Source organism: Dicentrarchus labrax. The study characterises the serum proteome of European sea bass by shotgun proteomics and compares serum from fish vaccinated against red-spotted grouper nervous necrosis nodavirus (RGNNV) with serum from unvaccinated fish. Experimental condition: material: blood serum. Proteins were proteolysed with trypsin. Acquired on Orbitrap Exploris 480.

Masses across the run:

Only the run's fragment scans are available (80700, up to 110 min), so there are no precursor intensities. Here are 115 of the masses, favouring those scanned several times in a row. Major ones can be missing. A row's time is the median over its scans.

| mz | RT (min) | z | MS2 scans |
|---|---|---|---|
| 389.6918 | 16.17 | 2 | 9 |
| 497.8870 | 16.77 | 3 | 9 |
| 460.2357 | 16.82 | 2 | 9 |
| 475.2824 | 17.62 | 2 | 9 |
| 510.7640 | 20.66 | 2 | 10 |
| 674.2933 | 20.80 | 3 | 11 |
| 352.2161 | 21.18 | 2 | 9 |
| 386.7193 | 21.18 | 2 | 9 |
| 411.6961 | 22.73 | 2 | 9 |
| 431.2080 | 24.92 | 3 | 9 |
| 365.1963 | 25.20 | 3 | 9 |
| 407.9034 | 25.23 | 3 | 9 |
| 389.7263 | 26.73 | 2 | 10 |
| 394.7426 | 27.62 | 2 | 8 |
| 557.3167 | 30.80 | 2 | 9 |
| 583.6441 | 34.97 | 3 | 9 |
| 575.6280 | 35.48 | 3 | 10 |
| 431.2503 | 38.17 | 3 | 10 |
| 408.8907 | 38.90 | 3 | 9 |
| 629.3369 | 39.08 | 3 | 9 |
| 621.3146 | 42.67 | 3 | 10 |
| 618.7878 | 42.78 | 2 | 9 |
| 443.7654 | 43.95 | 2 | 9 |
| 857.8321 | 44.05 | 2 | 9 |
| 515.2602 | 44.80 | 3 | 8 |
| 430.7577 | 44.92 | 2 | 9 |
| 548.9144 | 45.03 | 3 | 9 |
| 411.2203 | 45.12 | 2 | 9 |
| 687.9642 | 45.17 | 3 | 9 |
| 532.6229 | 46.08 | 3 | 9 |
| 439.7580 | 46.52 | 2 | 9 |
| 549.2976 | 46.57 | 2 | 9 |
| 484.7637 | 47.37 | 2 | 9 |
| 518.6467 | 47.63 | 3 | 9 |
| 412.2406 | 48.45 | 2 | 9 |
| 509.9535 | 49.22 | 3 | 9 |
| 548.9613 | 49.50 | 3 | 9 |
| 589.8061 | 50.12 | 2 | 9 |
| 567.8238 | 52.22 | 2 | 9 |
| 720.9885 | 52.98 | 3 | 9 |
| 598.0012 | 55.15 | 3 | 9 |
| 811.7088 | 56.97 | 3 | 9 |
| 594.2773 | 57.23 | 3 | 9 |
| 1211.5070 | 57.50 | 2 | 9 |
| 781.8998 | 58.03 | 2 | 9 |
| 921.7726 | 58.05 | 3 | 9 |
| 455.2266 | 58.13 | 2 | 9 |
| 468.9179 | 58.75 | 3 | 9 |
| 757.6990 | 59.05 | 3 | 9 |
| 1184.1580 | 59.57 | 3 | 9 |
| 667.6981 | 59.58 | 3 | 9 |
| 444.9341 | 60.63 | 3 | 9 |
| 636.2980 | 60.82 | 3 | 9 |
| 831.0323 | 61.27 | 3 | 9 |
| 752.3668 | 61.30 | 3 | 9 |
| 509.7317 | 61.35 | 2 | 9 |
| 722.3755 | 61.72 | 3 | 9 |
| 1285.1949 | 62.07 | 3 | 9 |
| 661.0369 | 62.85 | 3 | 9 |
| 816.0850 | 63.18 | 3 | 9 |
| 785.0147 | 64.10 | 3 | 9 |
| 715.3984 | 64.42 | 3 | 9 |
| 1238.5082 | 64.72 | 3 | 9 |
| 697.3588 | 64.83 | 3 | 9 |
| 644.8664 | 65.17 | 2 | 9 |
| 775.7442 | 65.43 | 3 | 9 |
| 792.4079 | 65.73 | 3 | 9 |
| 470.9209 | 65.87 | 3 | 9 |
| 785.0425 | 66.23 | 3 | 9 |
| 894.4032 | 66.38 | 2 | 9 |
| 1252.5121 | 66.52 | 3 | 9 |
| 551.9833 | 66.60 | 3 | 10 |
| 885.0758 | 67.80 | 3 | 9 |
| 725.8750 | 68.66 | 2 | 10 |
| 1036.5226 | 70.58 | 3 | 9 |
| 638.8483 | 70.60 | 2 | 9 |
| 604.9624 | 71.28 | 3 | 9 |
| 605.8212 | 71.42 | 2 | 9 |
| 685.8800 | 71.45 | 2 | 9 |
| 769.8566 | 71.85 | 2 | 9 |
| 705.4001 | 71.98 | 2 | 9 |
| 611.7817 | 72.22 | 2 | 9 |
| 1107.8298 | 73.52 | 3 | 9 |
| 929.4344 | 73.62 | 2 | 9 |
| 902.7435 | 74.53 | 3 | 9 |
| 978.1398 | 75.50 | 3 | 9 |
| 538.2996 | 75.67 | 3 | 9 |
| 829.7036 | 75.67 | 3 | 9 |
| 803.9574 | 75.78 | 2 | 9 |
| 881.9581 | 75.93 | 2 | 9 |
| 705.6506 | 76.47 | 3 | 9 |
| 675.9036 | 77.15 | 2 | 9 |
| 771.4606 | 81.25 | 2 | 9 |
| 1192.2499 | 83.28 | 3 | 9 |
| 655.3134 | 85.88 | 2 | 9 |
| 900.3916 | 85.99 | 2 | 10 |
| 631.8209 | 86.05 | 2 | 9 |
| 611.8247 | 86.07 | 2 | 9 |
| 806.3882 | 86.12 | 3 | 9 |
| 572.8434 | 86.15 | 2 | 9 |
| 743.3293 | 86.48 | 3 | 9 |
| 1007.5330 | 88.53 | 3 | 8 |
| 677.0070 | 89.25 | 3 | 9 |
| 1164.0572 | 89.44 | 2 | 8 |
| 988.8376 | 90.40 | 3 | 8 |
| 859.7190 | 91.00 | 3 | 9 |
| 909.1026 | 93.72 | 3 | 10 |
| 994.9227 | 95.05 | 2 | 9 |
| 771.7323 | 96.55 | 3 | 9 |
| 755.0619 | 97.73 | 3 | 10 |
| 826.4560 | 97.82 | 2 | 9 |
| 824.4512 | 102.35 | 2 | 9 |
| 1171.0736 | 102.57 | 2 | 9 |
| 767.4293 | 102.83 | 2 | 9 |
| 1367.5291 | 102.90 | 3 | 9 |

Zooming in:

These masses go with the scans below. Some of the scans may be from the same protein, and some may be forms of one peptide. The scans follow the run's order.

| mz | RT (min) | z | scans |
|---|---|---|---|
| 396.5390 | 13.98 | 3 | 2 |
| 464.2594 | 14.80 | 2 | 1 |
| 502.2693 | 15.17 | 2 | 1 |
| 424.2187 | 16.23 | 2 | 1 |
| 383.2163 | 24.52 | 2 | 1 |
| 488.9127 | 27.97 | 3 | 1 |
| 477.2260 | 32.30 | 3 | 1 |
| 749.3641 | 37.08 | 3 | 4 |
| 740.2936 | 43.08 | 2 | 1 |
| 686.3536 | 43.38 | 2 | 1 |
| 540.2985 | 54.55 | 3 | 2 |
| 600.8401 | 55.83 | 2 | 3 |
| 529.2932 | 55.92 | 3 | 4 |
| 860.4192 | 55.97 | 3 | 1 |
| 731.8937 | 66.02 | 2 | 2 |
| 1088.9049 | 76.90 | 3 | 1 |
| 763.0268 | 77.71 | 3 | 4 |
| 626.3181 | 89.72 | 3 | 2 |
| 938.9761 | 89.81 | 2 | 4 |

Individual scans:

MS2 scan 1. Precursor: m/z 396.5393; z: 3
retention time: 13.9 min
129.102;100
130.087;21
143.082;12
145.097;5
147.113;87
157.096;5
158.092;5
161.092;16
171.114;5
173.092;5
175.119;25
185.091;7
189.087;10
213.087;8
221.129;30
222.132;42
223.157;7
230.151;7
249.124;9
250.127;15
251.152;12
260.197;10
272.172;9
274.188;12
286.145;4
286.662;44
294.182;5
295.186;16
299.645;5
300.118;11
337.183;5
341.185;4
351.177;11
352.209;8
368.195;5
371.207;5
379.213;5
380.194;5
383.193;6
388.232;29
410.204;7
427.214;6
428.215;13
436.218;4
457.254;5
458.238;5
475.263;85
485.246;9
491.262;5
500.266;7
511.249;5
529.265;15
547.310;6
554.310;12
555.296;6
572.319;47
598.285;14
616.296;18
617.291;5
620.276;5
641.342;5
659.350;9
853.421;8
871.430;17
Peptide candidates:
  STKPDSPSNVR | 0.99
Peak labels: y4+ = 475.263, y5+ = 572.319, y5++ = 286.662, y3+ = 388.232, y1+ = 175.119, b6+ = 616.296, y8+ = 871.430, a2+ = 161.092, b5+ = 529.265, b6-H2O+ = 598.285, internal-KPDS = 428.215, y5-H2O+ = 554.310, y2+ = 274.188, internal-PDS = 300.118, b2+ = 189.087, y6+ = 659.350, y8-H2O+ = 853.421, internal-PD = 213.087, internal-TK = 230.151, internal-SP = 185.091, y9++ = 500.266, y5-NH3+ = 555.296, y8-H2O++ = 427.214, y9-H2O++ = 491.262, y1-NH3+ = 158.092, internal-SP-CO = 157.096, b6-H2O++ = 299.645, y6-H2O+ = 641.342, y4-H2O+ = 457.254, y4-NH3+ = 458.238, b5-H2O+ = 511.249, y3-NH3+ = 371.207, internal-KPD = 341.185, y8++ = 436.218

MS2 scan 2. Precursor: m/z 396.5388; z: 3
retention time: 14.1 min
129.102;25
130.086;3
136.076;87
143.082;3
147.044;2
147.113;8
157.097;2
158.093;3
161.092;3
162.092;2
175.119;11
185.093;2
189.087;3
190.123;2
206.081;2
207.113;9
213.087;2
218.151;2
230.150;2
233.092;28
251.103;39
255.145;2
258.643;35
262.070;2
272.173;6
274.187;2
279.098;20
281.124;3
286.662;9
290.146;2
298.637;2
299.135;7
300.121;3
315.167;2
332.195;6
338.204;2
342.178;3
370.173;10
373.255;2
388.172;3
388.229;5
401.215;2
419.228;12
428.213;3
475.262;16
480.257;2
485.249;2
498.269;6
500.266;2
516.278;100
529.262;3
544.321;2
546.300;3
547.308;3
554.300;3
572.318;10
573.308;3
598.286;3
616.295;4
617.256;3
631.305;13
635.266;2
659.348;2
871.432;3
Same precursor as scan 1 and at about the same time. Shared peaks include that scan's y2+, y3+, y4+, y5+, y5++, y6+, y8+ and y9++.
Peptide candidates:
  STKPDSPSNVR | 0.90
Peak labels: y4+ = 475.262, y1+ = 175.119, y5+ = 572.318, y5++ = 286.662, y3+ = 388.229, b6+ = 616.295, b2+ = 189.087, y8+ = 871.432, b6-H2O+ = 598.286, a2+ = 161.092, b5+ = 529.262, y5-H2O+ = 554.300, y1-NH3+ = 158.093, y6+ = 659.348, y2+ = 274.187, y9++ = 500.266

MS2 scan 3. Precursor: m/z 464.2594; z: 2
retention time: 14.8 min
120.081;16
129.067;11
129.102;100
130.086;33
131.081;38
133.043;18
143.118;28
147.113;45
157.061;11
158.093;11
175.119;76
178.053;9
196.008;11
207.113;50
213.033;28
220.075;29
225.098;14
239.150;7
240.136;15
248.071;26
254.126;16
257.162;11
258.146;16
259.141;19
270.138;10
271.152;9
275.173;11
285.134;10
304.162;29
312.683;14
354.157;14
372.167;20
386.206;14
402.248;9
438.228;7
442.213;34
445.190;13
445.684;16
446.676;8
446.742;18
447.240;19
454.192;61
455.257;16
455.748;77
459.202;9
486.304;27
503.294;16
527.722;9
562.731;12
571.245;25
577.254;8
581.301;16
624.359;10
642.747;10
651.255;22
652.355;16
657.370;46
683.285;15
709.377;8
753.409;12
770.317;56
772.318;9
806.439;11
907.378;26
Peptide candidates:
  NRGNPITR | 0.95
Peak labels: prec-NH3++ = 455.748, y1+ = 175.119, y6+ = 657.370, b4+ = 442.213, y4+ = 486.304, y2-NH3+ = 259.141, b2-NH3+ = 254.126, b6+ = 652.355, prec-H2O++ = 455.257, b7+ = 753.409, y1-NH3+ = 158.093, a6+ = 624.359, b5++ = 270.138, b2+ = 271.152

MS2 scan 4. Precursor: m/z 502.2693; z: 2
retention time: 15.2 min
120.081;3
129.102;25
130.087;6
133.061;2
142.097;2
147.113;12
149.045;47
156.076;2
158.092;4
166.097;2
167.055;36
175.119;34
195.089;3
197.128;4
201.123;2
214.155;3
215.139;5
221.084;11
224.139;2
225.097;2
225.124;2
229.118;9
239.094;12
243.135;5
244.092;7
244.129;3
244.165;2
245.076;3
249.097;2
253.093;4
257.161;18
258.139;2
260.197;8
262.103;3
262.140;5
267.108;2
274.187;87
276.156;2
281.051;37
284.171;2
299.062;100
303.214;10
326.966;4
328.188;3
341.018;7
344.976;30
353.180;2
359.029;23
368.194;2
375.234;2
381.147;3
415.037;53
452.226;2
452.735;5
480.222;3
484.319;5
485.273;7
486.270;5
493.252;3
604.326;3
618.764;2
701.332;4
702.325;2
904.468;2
Peptide candidates:
  VGDKWDKR | 0.90
Peak labels: y1+ = 175.119, a2+ = 129.102, y2+ = 303.214, y7++ = 452.735, y1-NH3+ = 158.092, b6+ = 701.332, y4+ = 604.326, a3+ = 244.129, y7+ = 904.468

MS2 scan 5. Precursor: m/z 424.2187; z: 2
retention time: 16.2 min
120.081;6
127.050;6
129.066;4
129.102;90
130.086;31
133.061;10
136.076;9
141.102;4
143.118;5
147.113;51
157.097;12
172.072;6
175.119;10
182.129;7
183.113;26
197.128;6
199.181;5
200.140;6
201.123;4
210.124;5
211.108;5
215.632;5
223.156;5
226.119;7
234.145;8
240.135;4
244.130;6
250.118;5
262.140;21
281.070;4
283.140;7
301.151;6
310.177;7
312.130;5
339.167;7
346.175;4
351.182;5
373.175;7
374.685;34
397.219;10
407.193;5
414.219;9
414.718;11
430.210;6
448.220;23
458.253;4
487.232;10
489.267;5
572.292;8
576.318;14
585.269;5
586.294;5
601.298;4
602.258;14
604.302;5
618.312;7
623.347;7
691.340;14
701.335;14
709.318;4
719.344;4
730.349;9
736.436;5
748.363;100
Relative to scan 4, the neutral mass is about 156.10 Da lighter. Moved by the same mass, divided by the ion's charge: scan 4's y2+ to 147.113 (y1+ here), y4+ to 448.220 (y3+ here), y7+ to 748.363 (y6+ here), y7++ to 374.685 (y6++ here).
Peptide candidates:
  VGDKWDK | 0.99
Peak labels: y6+ = 748.363, a2+ = 129.102, y1+ = 147.113, y6++ = 374.685, y1-NH3+ = 130.086, y3+ = 448.220, y2+ = 262.140, y4+ = 576.318, y5+ = 691.340, b2+ = 157.097, internal-GDKW = 487.232, y6-H2O+ = 730.349, internal-GDK = 301.151, a3+ = 244.130, y3-H2O+ = 430.210, b5+ = 586.294, y5++ = 346.175

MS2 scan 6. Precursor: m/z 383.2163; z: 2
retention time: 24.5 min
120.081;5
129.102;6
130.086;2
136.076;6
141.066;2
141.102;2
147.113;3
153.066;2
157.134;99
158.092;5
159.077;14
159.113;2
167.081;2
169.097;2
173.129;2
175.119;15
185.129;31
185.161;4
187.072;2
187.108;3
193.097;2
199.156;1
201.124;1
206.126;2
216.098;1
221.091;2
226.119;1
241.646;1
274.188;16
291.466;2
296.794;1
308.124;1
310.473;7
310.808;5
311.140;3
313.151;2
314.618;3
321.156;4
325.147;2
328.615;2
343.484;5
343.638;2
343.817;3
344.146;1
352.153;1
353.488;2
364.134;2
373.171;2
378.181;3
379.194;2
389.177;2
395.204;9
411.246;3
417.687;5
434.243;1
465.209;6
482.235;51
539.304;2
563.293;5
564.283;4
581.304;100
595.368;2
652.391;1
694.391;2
Peptide candidates:
  AIVSGYR | 0.99
Peak labels: y5+ = 581.304, a2+ = 157.134, y4+ = 482.235, b2+ = 185.129, y1+ = 175.119, y3+ = 395.204, imm. Y = 136.076, y4-NH3+ = 465.209, y1-NH3+ = 158.092, y5-H2O+ = 563.293, y5-NH3+ = 564.283, y2-NH3+ = 321.156, y3-NH3+ = 378.181, internal-VS = 187.108, internal-VS-CO = 159.113, internal-VS-H2O = 169.097, internal-GY-CO = 193.097, y6+ = 694.391, internal-GY = 221.091, internal-SGY = 308.124

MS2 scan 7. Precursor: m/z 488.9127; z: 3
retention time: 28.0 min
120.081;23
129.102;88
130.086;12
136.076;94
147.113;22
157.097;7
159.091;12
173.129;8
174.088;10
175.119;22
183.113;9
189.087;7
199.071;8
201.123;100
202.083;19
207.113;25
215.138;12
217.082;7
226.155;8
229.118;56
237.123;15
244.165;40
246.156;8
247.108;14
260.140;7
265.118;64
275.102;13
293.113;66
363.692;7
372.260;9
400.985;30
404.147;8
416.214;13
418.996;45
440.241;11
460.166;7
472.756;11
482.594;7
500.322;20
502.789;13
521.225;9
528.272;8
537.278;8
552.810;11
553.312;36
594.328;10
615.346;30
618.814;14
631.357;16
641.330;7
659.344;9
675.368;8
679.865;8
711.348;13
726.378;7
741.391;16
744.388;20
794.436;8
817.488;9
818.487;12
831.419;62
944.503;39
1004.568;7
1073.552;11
Peptide candidates:
  VEYELSEDGAKPK | 0.99
Peak labels: a2+ = 201.123, imm. Y = 136.076, y1-H2O+ = 129.102, internal-EY = 293.113, internal-EY-CO = 265.118, y8+ = 831.419, b2+ = 229.118, y2+ = 244.165, y9+ = 944.503, y6+ = 615.346, y1+ = 147.113, y5+ = 500.322, y7+ = 744.388, y11++ = 618.814, y8++ = 416.214, internal-EY-H2O = 275.102, y1-NH3+ = 130.086, y10+ = 1073.552, y9++ = 472.756, b4+ = 521.225, y3+ = 372.260, internal-SE-H2O = 199.071, y10-H2O++ = 528.272, y2-H2O+ = 226.155, y10++ = 537.278, internal-SE = 217.082, internal-SE-CO = 189.087, y7-H2O++ = 363.692, y7-H2O+ = 726.378

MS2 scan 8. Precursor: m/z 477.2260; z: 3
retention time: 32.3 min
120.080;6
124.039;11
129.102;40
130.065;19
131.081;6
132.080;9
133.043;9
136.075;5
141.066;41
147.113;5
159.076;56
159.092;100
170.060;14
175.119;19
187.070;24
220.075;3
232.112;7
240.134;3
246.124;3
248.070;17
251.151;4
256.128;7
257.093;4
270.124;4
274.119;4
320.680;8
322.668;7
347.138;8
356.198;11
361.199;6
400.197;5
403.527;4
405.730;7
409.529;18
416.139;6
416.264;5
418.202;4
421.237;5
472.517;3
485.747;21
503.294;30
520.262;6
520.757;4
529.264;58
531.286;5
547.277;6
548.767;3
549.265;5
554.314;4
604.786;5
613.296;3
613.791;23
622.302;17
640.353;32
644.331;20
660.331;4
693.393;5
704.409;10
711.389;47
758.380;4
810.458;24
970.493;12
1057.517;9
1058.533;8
Peptide candidates:
  GEWSC[Carbamidomethyl]VAHSQLR | 0.99
Peak labels: imm. W = 159.092, y9++ = 529.264, a2+ = 159.076, y6+ = 711.389, y5+ = 640.353, y4+ = 503.294, y7+ = 810.458, b2+ = 187.070, y10-NH3++ = 613.791, y8++ = 485.747, y1+ = 175.119, internal-SC[Carbamidomethyl] = 248.070, y10++ = 622.302, y8+ = 970.493, y6++ = 356.198, imm. C(cam) = 133.043, y9+ = 1057.517, y5++ = 320.680, internal-SC[Carbamidomethyl]V = 347.138, y7++ = 405.730, y9-H2O++ = 520.262, y3+ = 416.264, internal-WS = 274.119, internal-SC[Carbamidomethyl]-CO = 220.075, internal-WS-CO = 246.124, y10-H2O++ = 613.296

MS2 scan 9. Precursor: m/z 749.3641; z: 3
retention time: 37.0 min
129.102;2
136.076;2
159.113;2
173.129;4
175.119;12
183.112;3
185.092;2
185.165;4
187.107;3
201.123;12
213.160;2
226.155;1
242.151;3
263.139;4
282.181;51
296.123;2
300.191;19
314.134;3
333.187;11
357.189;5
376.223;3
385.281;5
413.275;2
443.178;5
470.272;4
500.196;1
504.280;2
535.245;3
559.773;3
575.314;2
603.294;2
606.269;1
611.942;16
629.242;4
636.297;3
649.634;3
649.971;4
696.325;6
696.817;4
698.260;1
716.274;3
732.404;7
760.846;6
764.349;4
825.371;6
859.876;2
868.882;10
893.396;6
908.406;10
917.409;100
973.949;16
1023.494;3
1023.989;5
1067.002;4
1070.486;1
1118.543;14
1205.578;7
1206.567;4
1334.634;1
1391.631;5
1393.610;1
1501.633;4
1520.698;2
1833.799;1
Peptide candidates:
  LSVLPSEEGESPKEQTSDTGR | 0.99
Peak labels: y17++ = 917.409, b3-H2O+ = 282.181, b3+ = 300.191, y18++ = 973.949, y10+ = 1118.543, b2+ = 201.123, y1+ = 175.119, y3+ = 333.187, y16++ = 868.882, y17-H2O++ = 908.406, y11+ = 1205.578, y14++ = 760.846, y13++ = 696.325, y8+ = 893.396, y15++ = 825.371, a4+ = 385.281, internal-PSEE = 443.178, y13+ = 1391.631, y19++ isotope = 1023.989, a2+ = 173.129, internal-VL-CO = 185.165, y7+ = 764.349, y18+++ isotope = 649.971, internal-PSEEGE = 629.242, y20++ = 1067.002, b2-H2O+ = 183.112, y10++ = 559.773, internal-PSE = 314.134, y6+ = 636.297, internal-SV = 187.107, y19++ = 1023.494, y5+ = 535.245, y18+++ = 649.634, b4+ = 413.275, internal-PS = 185.092, y16-H2O++ = 859.876, internal-VL = 213.160, internal-PSE-H2O = 296.123, internal-SV-CO = 159.113, y14+ = 1520.698, y11++ = 603.294, internal-PSEEG = 500.196, y17+ = 1833.799, internal-PK = 226.155, y12+ = 1334.634

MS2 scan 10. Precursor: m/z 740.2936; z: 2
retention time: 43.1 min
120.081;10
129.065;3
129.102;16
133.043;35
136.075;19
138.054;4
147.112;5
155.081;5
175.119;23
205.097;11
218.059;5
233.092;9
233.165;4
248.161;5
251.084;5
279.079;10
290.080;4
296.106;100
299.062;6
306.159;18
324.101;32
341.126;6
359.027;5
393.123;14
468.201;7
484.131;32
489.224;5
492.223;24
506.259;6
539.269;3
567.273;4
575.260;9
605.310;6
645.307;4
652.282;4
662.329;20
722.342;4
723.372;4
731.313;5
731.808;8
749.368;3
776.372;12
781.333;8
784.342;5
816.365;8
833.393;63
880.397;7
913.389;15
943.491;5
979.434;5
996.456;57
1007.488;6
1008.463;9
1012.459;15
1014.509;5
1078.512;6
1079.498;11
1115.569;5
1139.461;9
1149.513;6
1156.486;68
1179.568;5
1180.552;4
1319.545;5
Peptide candidates:
  C[Carbamidomethyl]YC[Carbamidomethyl]YGNGIGEMR | 0.99
Peak labels: a2+ = 296.106, y10+ = 1156.486, y8+ = 833.393, y9+ = 996.456, a1+ = 133.043, b2+ = 324.101, b3+ = 484.131, y4+ = 492.223, y1+ = 175.119, y6+ = 662.329, imm. Y = 136.075, y2+ = 306.159, y7+ = 776.372, y10-NH3+ = 1139.461, y8-NH3+ = 816.365, y5+ = 605.310, y9-NH3+ = 979.434, y11+ = 1319.545, y6-NH3+ = 645.307

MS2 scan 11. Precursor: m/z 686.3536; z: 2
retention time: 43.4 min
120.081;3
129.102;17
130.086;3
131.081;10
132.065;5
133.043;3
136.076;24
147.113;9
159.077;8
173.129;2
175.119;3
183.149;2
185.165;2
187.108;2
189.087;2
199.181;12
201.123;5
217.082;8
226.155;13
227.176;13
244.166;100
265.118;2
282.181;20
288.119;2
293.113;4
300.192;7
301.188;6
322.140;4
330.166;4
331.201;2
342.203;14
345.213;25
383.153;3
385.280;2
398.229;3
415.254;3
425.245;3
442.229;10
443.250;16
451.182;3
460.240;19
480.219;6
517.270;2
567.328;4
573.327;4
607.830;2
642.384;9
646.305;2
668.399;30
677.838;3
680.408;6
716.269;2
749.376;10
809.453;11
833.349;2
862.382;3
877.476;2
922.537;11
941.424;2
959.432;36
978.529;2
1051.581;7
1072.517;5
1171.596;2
Relative to scan 9, this peptide measures about 874.38 Da lighter. Shared peaks include scan 9's b2+ and b3+. Moved by the same mass, divided by the ion's charge: that scan's y10+ to 244.166 (y2+ here), y11+ to 331.201 (y3+ here), y14+ to 646.305 (y6+ here), y17+ to 959.432 (y9+ here), y17++ to 480.219 (y9++ here).
Peptide candidates:
  LSVLPSEEGESPK | 0.99
Peak labels: y2+ = 244.166, y9+ = 959.432, b3-H2O+ = 282.181, y4+ = 460.240, y1-H2O+ = 129.102, y2-H2O+ = 226.155, y4-H2O+ = 442.229, y1+ = 147.113, internal-SE = 217.082, b3+ = 300.192, y9++ = 480.219, b2+ = 201.123, y10+ = 1072.517, y8+ = 862.382, y1-NH3+ = 130.086, prec-NH3++ = 677.838, a2+ = 173.129, y6+ = 646.305, y9-H2O+ = 941.424, y3+ = 331.201, internal-SV = 187.108, internal-SE-CO = 189.087

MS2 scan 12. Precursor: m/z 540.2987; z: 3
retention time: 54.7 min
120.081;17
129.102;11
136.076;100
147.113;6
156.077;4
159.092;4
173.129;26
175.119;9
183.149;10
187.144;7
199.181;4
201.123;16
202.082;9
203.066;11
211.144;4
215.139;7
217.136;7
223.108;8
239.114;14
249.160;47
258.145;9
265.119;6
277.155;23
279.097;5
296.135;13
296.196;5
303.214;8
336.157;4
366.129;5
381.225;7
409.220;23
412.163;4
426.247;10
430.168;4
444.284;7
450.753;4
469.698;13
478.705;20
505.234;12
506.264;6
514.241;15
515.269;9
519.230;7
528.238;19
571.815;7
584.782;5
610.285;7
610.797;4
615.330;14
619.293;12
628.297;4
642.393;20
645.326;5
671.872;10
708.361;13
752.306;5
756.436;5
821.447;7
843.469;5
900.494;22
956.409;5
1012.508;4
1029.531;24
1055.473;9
Peptide candidates:
  LYLSIEGSNPIEKR | 0.99
Peak labels: imm. Y = 136.076, a2+ = 249.160, internal-LS-CO = 173.129, y9+ = 1029.531, b2+ = 277.155, y8+ = 900.494, y5+ = 642.393, internal-LS = 201.123, y11++ = 615.330, internal-PI-CO = 183.149, y12++ = 671.872, internal-EK = 258.145, internal-SN = 202.082, y1+ = 175.119, y9++ = 515.269, y2+ = 303.214, y10++ = 571.815, y9-H2O++ = 506.264, y6+ = 756.436, y7+ = 843.469, y8++ = 450.753, internal-PI = 211.144, y9-NH3+ = 1012.508

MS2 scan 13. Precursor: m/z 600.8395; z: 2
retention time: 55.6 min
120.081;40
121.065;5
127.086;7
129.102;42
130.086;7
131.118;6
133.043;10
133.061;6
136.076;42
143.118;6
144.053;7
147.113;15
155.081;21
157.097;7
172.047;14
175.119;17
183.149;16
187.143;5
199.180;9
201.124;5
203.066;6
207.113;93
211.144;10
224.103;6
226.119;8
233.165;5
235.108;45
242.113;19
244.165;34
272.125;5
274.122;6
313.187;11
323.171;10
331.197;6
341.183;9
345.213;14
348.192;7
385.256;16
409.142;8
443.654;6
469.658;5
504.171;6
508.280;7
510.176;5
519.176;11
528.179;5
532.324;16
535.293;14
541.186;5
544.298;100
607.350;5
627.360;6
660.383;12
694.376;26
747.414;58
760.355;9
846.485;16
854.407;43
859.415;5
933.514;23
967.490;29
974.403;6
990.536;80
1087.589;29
Peptide candidates:
  IPGSVSQFPLR | 0.99
Peak labels: y10++ = 544.298, y9+ = 990.536, y6+ = 747.414, imm. F = 120.081, y10+ = 1087.589, y8+ = 933.514, internal-PGS = 242.113, y1+ = 175.119, y7+ = 846.485, a2+ = 183.149, y4+ = 532.324, y3+ = 385.256, y10-H2O++ = 535.293, y5+ = 660.383, b2+ = 211.144, internal-PGSV = 341.183, internal-PGS-H2O = 224.103
Likely interfering peptide: SFLC[Carbamidomethyl]SVYTPK (2+, m/z 601.30): y1+ = 147.113, b2+ = 235.108, y2+ = 244.165, y3+ = 345.213, b3+ = 348.192, y4+ = 508.280, y6+ = 694.376, y7+ = 854.407, y8+ = 967.490

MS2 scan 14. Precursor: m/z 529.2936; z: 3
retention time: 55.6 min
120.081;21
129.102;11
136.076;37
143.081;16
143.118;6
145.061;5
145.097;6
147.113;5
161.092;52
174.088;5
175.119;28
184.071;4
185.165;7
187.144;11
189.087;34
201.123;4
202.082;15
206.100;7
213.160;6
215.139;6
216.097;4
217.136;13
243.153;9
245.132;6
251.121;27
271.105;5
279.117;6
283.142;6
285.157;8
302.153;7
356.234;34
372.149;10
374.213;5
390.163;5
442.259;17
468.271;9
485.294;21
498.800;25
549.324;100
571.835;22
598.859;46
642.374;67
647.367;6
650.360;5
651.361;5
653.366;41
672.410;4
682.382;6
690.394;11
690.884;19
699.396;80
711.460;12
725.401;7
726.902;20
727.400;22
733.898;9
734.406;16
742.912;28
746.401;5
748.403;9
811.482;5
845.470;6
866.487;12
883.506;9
Peptide candidates:
  TSNSVTIGDLLPGRR | 0.99
Peak labels: y10++ = 549.324, y13++ = 699.396, y12++ = 642.374, a2+ = 161.092, y11++ = 598.859, b2+ = 189.087, y6++ = 356.234, y14++ = 742.912, y1+ = 175.119, y9++ = 498.800, y4+ = 485.294, y13-NH3++ = 690.884, y8++ = 442.259, y14-NH3++ = 734.406, internal-SN = 202.082, y6+ = 711.460, y8-NH3+ = 866.487, y13-H2O++ = 690.394, internal-TI-CO = 187.144, b4-H2O+ = 372.149, y8+ = 883.506, y4++ = 243.153, y4-NH3+ = 468.271, internal-TI = 215.139, internal-SN-CO = 174.088, b4+ = 390.163, internal-SN-H2O = 184.071, internal-VT = 201.123

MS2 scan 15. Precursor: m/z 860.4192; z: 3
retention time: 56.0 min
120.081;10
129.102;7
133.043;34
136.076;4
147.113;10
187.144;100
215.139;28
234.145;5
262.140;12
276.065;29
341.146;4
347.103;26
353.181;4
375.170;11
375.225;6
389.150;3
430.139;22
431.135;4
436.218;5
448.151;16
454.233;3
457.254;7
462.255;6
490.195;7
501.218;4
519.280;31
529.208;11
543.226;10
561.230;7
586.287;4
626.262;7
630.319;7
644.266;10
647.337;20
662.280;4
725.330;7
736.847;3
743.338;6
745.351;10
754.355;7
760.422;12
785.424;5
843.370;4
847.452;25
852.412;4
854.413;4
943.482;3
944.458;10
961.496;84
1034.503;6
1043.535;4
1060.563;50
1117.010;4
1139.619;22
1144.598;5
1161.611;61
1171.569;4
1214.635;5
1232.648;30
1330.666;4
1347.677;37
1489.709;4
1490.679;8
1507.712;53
Peptide candidates:
  NLRPDTQYTATFHSELDNELSK | 0.60
Peak labels: imm. F = 120.081, y1+ = 147.113, y1-H2O+ = 129.102, y9+ = 1034.503, y2+ = 234.145, y10+ = 1171.569, y10++ = 586.287, imm. Y = 136.076, b19++ = 1117.010, prec-H2O+++ = 854.413, y13-H2O++ = 736.847

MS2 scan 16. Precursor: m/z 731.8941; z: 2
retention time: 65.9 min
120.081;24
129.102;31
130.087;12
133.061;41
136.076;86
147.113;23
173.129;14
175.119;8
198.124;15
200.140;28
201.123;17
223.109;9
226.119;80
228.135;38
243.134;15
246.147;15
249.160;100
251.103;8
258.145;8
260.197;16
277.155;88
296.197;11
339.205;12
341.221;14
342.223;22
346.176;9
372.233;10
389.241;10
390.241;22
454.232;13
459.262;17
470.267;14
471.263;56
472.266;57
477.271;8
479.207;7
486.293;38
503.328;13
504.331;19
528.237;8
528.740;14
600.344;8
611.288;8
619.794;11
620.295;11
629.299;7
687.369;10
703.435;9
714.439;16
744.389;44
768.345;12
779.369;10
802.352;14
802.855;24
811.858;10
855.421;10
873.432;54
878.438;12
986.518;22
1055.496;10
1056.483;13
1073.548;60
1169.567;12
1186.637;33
Against scan 12, the neutral mass is about 156.10 Da lighter. The peaks in common include that scan's b2+. Moved by the same mass: scan 12's y2+ to 147.113 (y1+ here), y5+ to 486.293 (y4+ here), y7+ to 687.369 (y6+ here), y8+ to 744.389 (y7+ here), y9+ to 873.432 (y8+ here).
Peptide candidates:
  LYLSIEGSNPIEK | 0.99
Peak labels: a2+ = 249.160, b2+ = 277.155, imm. Y = 136.076, y10+ = 1073.548, y8+ = 873.432, y7+ = 744.389, y4+ = 486.293, y11+ = 1186.637, y1-H2O+ = 129.102, y1+ = 147.113, b3+ = 390.241, y9+ = 986.518, internal-LS = 201.123, b4-H2O+ = 459.262, internal-IE = 243.134, internal-LS-CO = 173.129, internal-NPIE = 454.232, y1-NH3+ = 130.087, y8-H2O+ = 855.421, y3+ = 389.241, b3-H2O+ = 372.233, y6+ = 687.369, b4+ = 477.271, y2-H2O+ = 258.145

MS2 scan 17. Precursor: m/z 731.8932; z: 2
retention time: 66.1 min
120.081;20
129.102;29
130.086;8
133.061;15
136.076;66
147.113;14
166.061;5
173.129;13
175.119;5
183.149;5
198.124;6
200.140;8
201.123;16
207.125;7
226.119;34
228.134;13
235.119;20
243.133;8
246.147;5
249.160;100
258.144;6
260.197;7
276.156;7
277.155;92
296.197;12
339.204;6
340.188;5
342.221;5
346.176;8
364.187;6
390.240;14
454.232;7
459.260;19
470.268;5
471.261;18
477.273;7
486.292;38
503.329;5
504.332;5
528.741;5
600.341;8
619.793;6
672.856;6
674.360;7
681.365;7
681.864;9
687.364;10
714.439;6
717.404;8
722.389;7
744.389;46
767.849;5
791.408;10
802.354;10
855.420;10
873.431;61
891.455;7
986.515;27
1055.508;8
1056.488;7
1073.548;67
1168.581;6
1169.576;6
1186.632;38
Same precursor as scan 16 and at about the same time. Recurring here: scan 16's y1+, y4+, y6+, y7+, y8+, y9+, y10+ and y11+.
Peptide candidates:
  LYLSIEGSNPIEK | 0.99
Peak labels: a2+ = 249.160, b2+ = 277.155, y10+ = 1073.548, imm. Y = 136.076, y8+ = 873.431, y7+ = 744.389, y11+ = 1186.632, y4+ = 486.292, y1-H2O+ = 129.102, y9+ = 986.515, b4-H2O+ = 459.260, internal-LS = 201.123, b3+ = 390.240, y1+ = 147.113, internal-LS-CO = 173.129, y8-H2O+ = 855.420, y6+ = 687.364, y1-NH3+ = 130.086, internal-IE = 243.133, y5+ = 600.341, y2+ = 276.156, internal-NPIE = 454.232, b4+ = 477.273, y7-NH3++ = 364.187, y2-H2O+ = 258.144, internal-PIE = 340.188

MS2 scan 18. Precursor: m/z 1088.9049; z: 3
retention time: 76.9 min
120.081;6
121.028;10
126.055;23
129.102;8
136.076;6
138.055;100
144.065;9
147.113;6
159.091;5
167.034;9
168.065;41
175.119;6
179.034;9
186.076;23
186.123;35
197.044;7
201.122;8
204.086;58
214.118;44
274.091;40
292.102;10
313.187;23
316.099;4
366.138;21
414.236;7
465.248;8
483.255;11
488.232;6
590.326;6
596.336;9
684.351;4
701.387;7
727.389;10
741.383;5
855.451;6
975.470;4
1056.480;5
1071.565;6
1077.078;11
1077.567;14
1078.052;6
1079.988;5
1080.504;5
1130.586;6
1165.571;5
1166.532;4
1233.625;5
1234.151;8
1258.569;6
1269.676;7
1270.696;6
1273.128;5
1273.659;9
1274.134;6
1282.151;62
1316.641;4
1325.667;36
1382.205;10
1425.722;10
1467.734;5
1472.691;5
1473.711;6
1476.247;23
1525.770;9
Peptide candidates:
  NVVTSLSPPTDLRVESSPDTGALTVHWVASK via the M+1 peak | 0.90
Peak labels: y24++ = 1282.151, b2+ = 214.118, y25++ = 1325.667, a2+ = 186.123, y28++ = 1476.247, b3+ = 313.187, b5-H2O+ = 483.255, y20++ = 1077.078, y6+ = 727.389, y27++ = 1425.722, y26++ = 1382.205, y29++ = 1525.770, y24-NH3++ = 1273.659, b6-H2O+ = 596.336, y1-H2O+ = 129.102, internal-VT = 201.122, b4+ = 414.236, b7+ = 701.387, y12+ = 1269.676, y5+ = 590.326, y1+ = 147.113, y28-NH3++ = 1467.734, y24-H2O++ = 1273.128, y14++ = 741.383, y23++ = 1233.625, imm. W = 159.091, b7-NH3+ = 684.351, y25-H2O++ = 1316.641

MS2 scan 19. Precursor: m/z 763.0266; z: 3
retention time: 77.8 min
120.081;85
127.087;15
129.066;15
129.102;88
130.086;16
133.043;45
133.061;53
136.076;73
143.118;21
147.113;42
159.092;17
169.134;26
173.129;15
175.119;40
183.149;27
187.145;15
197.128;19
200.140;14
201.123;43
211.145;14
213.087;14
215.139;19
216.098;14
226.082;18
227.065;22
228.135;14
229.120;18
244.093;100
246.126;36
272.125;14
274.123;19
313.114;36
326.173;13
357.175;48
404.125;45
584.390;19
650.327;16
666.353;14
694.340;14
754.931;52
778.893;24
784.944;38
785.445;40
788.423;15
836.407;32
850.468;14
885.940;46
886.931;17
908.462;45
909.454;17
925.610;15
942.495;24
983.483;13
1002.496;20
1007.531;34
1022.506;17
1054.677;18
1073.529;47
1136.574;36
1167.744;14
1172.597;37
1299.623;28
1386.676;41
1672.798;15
Peptide candidates:
  DQC[Carbamidomethyl]IVDGLSYEVNQEFSKR | 0.99
Peak labels: b2+ = 244.093, imm. F = 120.081, imm. Y = 136.076, y15++ = 885.940, b3+ = 404.125, imm. C(cam) = 133.043, y7+ = 908.462, internal-LS = 201.123, y11+ = 1386.676, y1+ = 175.119, y9+ = 1136.574, y8+ = 1007.531, y14++ = 836.407, y13++ = 778.893, b2-NH3+ = 227.065, internal-C[Carbamidomethyl]I = 274.123, internal-EV = 229.120, b2-H2O+ = 226.082, y17++ = 1022.506, y10++ = 650.327, internal-LS-CO = 173.129, a2+ = 216.098, internal-VDG = 272.125, y5+ = 666.353

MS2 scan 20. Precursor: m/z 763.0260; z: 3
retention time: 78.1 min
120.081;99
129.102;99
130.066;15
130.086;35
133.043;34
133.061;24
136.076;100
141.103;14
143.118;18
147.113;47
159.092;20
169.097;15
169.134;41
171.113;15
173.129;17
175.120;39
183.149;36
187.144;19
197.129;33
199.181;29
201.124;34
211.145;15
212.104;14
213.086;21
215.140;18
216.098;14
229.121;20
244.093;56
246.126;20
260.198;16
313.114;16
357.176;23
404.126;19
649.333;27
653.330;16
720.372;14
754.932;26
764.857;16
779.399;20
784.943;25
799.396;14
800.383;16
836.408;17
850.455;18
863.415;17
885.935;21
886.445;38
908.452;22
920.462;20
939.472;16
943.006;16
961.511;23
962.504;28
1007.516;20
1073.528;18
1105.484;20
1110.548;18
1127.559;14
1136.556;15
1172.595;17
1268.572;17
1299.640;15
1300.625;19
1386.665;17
Same precursor as scan 19 and at about the same time. The peaks in common include that scan's b3+, y1+, y7+, y8+, y9+, y11+, y14++ and y15++.
Peptide candidates:
  DQC[Carbamidomethyl]IVDGLSYEVNQEFSKR | 0.99
Peak labels: imm. Y = 136.076, imm. F = 120.081, b2+ = 244.093, y1+ = 175.120, imm. C(cam) = 133.043, y5-NH3+ = 649.333, y7+ = 908.452, y15++ = 885.935, y8+ = 1007.516, b3+ = 404.126, y14++ = 836.408, y11+ = 1386.665, y10+ = 1299.640, y9+ = 1136.556, a2+ = 216.098

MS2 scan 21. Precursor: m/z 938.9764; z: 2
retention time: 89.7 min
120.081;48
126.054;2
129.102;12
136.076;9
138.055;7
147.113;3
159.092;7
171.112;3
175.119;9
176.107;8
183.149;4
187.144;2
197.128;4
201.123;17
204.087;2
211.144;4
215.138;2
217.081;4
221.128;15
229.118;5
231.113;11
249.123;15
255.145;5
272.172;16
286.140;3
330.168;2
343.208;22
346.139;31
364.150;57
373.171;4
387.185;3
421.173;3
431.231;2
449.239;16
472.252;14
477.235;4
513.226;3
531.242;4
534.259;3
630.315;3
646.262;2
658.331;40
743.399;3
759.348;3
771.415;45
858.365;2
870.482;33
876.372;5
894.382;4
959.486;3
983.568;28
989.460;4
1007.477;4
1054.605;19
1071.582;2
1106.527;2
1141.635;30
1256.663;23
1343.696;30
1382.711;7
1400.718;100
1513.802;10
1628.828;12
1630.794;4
Peptide candidates:
  FTDIGSDSALVIWEAPR | 0.99
Peak labels: y13+ = 1400.718, b3+ = 364.150, imm. F = 120.081, y6+ = 771.415, y5+ = 658.331, y7+ = 870.482, b3-H2O+ = 346.139, y12+ = 1343.696, y10+ = 1141.635, y8+ = 983.568, y11+ = 1256.663, y3+ = 343.208, y9+ = 1054.605, internal-DI-CO = 201.123, y2+ = 272.172, a4+ = 449.239, a2+ = 221.128, b2+ = 249.123, y4+ = 472.252, y15+ = 1628.828, b2-H2O+ = 231.113, y14+ = 1513.802, y1+ = 175.119, imm. W = 159.092, y13-H2O+ = 1382.711, y2-NH3+ = 255.145, internal-DI = 229.118, b9-H2O+ = 876.372, internal-TD = 217.081, b10+ = 1007.477, b9+ = 894.382, internal-DIGS = 373.171, b4+ = 477.235, b10-H2O+ = 989.460, b5+ = 534.259, internal-TDIG = 387.185, internal-IG = 171.112, internal-DIG = 286.140, b11+ = 1106.527, internal-TDI = 330.168

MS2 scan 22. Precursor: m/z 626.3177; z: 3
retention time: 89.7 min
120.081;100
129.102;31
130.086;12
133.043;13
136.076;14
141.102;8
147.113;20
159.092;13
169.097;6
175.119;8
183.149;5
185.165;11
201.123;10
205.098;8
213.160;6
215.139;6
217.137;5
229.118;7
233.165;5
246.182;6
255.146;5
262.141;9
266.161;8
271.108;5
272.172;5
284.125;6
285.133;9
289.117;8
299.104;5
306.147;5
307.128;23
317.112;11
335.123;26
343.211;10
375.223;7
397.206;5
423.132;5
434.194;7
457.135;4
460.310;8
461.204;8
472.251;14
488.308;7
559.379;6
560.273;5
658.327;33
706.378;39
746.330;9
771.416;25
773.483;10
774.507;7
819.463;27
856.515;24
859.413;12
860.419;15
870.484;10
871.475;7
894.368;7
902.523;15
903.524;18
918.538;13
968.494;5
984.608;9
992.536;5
Same neutral mass as scan 21, in a different charge state and at about the same time. Recurring here: that scan's y1+, y2+, y3+, y4+, y5+, y6+ and y7+.
Peptide candidates:
  FTDIGSDSALVIWEAPR | 0.99
Peak labels: imm. F = 120.081, y5+ = 658.327, y6+ = 771.416, y4+ = 472.251, imm. W = 159.092, y3+ = 343.211, y7+ = 870.484, y1+ = 175.119, y2-NH3+ = 255.146, y2+ = 272.172

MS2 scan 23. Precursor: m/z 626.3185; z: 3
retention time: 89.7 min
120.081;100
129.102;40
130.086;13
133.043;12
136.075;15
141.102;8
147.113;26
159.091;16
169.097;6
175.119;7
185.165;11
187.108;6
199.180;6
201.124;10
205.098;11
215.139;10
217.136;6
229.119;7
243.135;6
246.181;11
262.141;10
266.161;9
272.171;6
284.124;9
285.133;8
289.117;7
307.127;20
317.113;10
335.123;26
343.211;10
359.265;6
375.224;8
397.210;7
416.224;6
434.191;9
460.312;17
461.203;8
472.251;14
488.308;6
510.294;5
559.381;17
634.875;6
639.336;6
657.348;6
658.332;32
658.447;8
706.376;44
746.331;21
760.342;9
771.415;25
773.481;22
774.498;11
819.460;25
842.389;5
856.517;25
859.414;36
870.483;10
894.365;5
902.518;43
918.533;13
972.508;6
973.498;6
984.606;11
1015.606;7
The same precursor as scan 22 and at about the same time. Recurring here: scan 22's y1+, y2+, y3+, y4+, y5+, y6+ and y7+.
Peptide candidates:
  FTDIGSDSALVIWEAPR | 0.90
Peak labels: imm. F = 120.081, y5+ = 658.332, y6+ = 771.415, imm. W = 159.091, y4+ = 472.251, y3+ = 343.211, y7+ = 870.483, y1+ = 175.119, y2+ = 272.171

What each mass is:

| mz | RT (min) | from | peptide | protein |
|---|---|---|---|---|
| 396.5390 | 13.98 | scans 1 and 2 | STKPDSPSNVR | fn1b |
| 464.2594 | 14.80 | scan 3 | NRGNPITR | fn1b |
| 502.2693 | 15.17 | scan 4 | VGDKWDKR | fn1b |
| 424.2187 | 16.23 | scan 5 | VGDKWDK | fn1b |
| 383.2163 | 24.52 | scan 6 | AIVSGYR | fn1b |
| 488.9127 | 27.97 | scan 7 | VEYELSEDGAKPK | fn1b |
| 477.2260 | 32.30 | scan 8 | GEWSC[Carbamidomethyl]VAHSQLR | fn1b |
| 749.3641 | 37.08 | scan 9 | LSVLPSEEGESPKEQTSDTGR | fn1b |
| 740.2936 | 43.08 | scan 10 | C[Carbamidomethyl]YC[Carbamidomethyl]YGNGIGEMR | fn1b |
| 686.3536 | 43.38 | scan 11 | LSVLPSEEGESPK | fn1b |
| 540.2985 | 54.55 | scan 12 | LYLSIEGSNPIEKR | fn1b |
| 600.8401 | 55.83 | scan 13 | IPGSVSQFPLR | fn1b |
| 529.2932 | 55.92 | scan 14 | TSNSVTIGDLLPGRR | fn1b |
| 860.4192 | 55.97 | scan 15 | NLRPDTQYTATFHSELDNELSK (uncertain) | fn1b, if the peptide is right |
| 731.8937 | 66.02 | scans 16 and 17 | LYLSIEGSNPIEK | fn1b |
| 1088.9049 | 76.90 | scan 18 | NVVTSLSPPTDLRVESSPDTGALTVHWVASK via the M+1 peak | fn1b |
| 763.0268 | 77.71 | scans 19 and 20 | DQC[Carbamidomethyl]IVDGLSYEVNQEFSKR | fn1b |
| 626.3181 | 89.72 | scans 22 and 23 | FTDIGSDSALVIWEAPR | fn1b |
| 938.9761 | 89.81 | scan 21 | FTDIGSDSALVIWEAPR | fn1b |

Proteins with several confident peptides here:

- Scans 1, 2, 3, 4, 5, 6, 7, 8, 9, 10, 11, 12, 13, 14, 16, 17, 18, 19, 20, 21, 22 and 23: 17 peptides of Fibronectin (fn1b, A0A8C4HY70). These scans cover residues 471-478, 496-526, 579-590, 740-752, 759-773, 984-1043, 1106-1126 and 1150-1188 of its 2368 residues. Scan 15 may belong here too.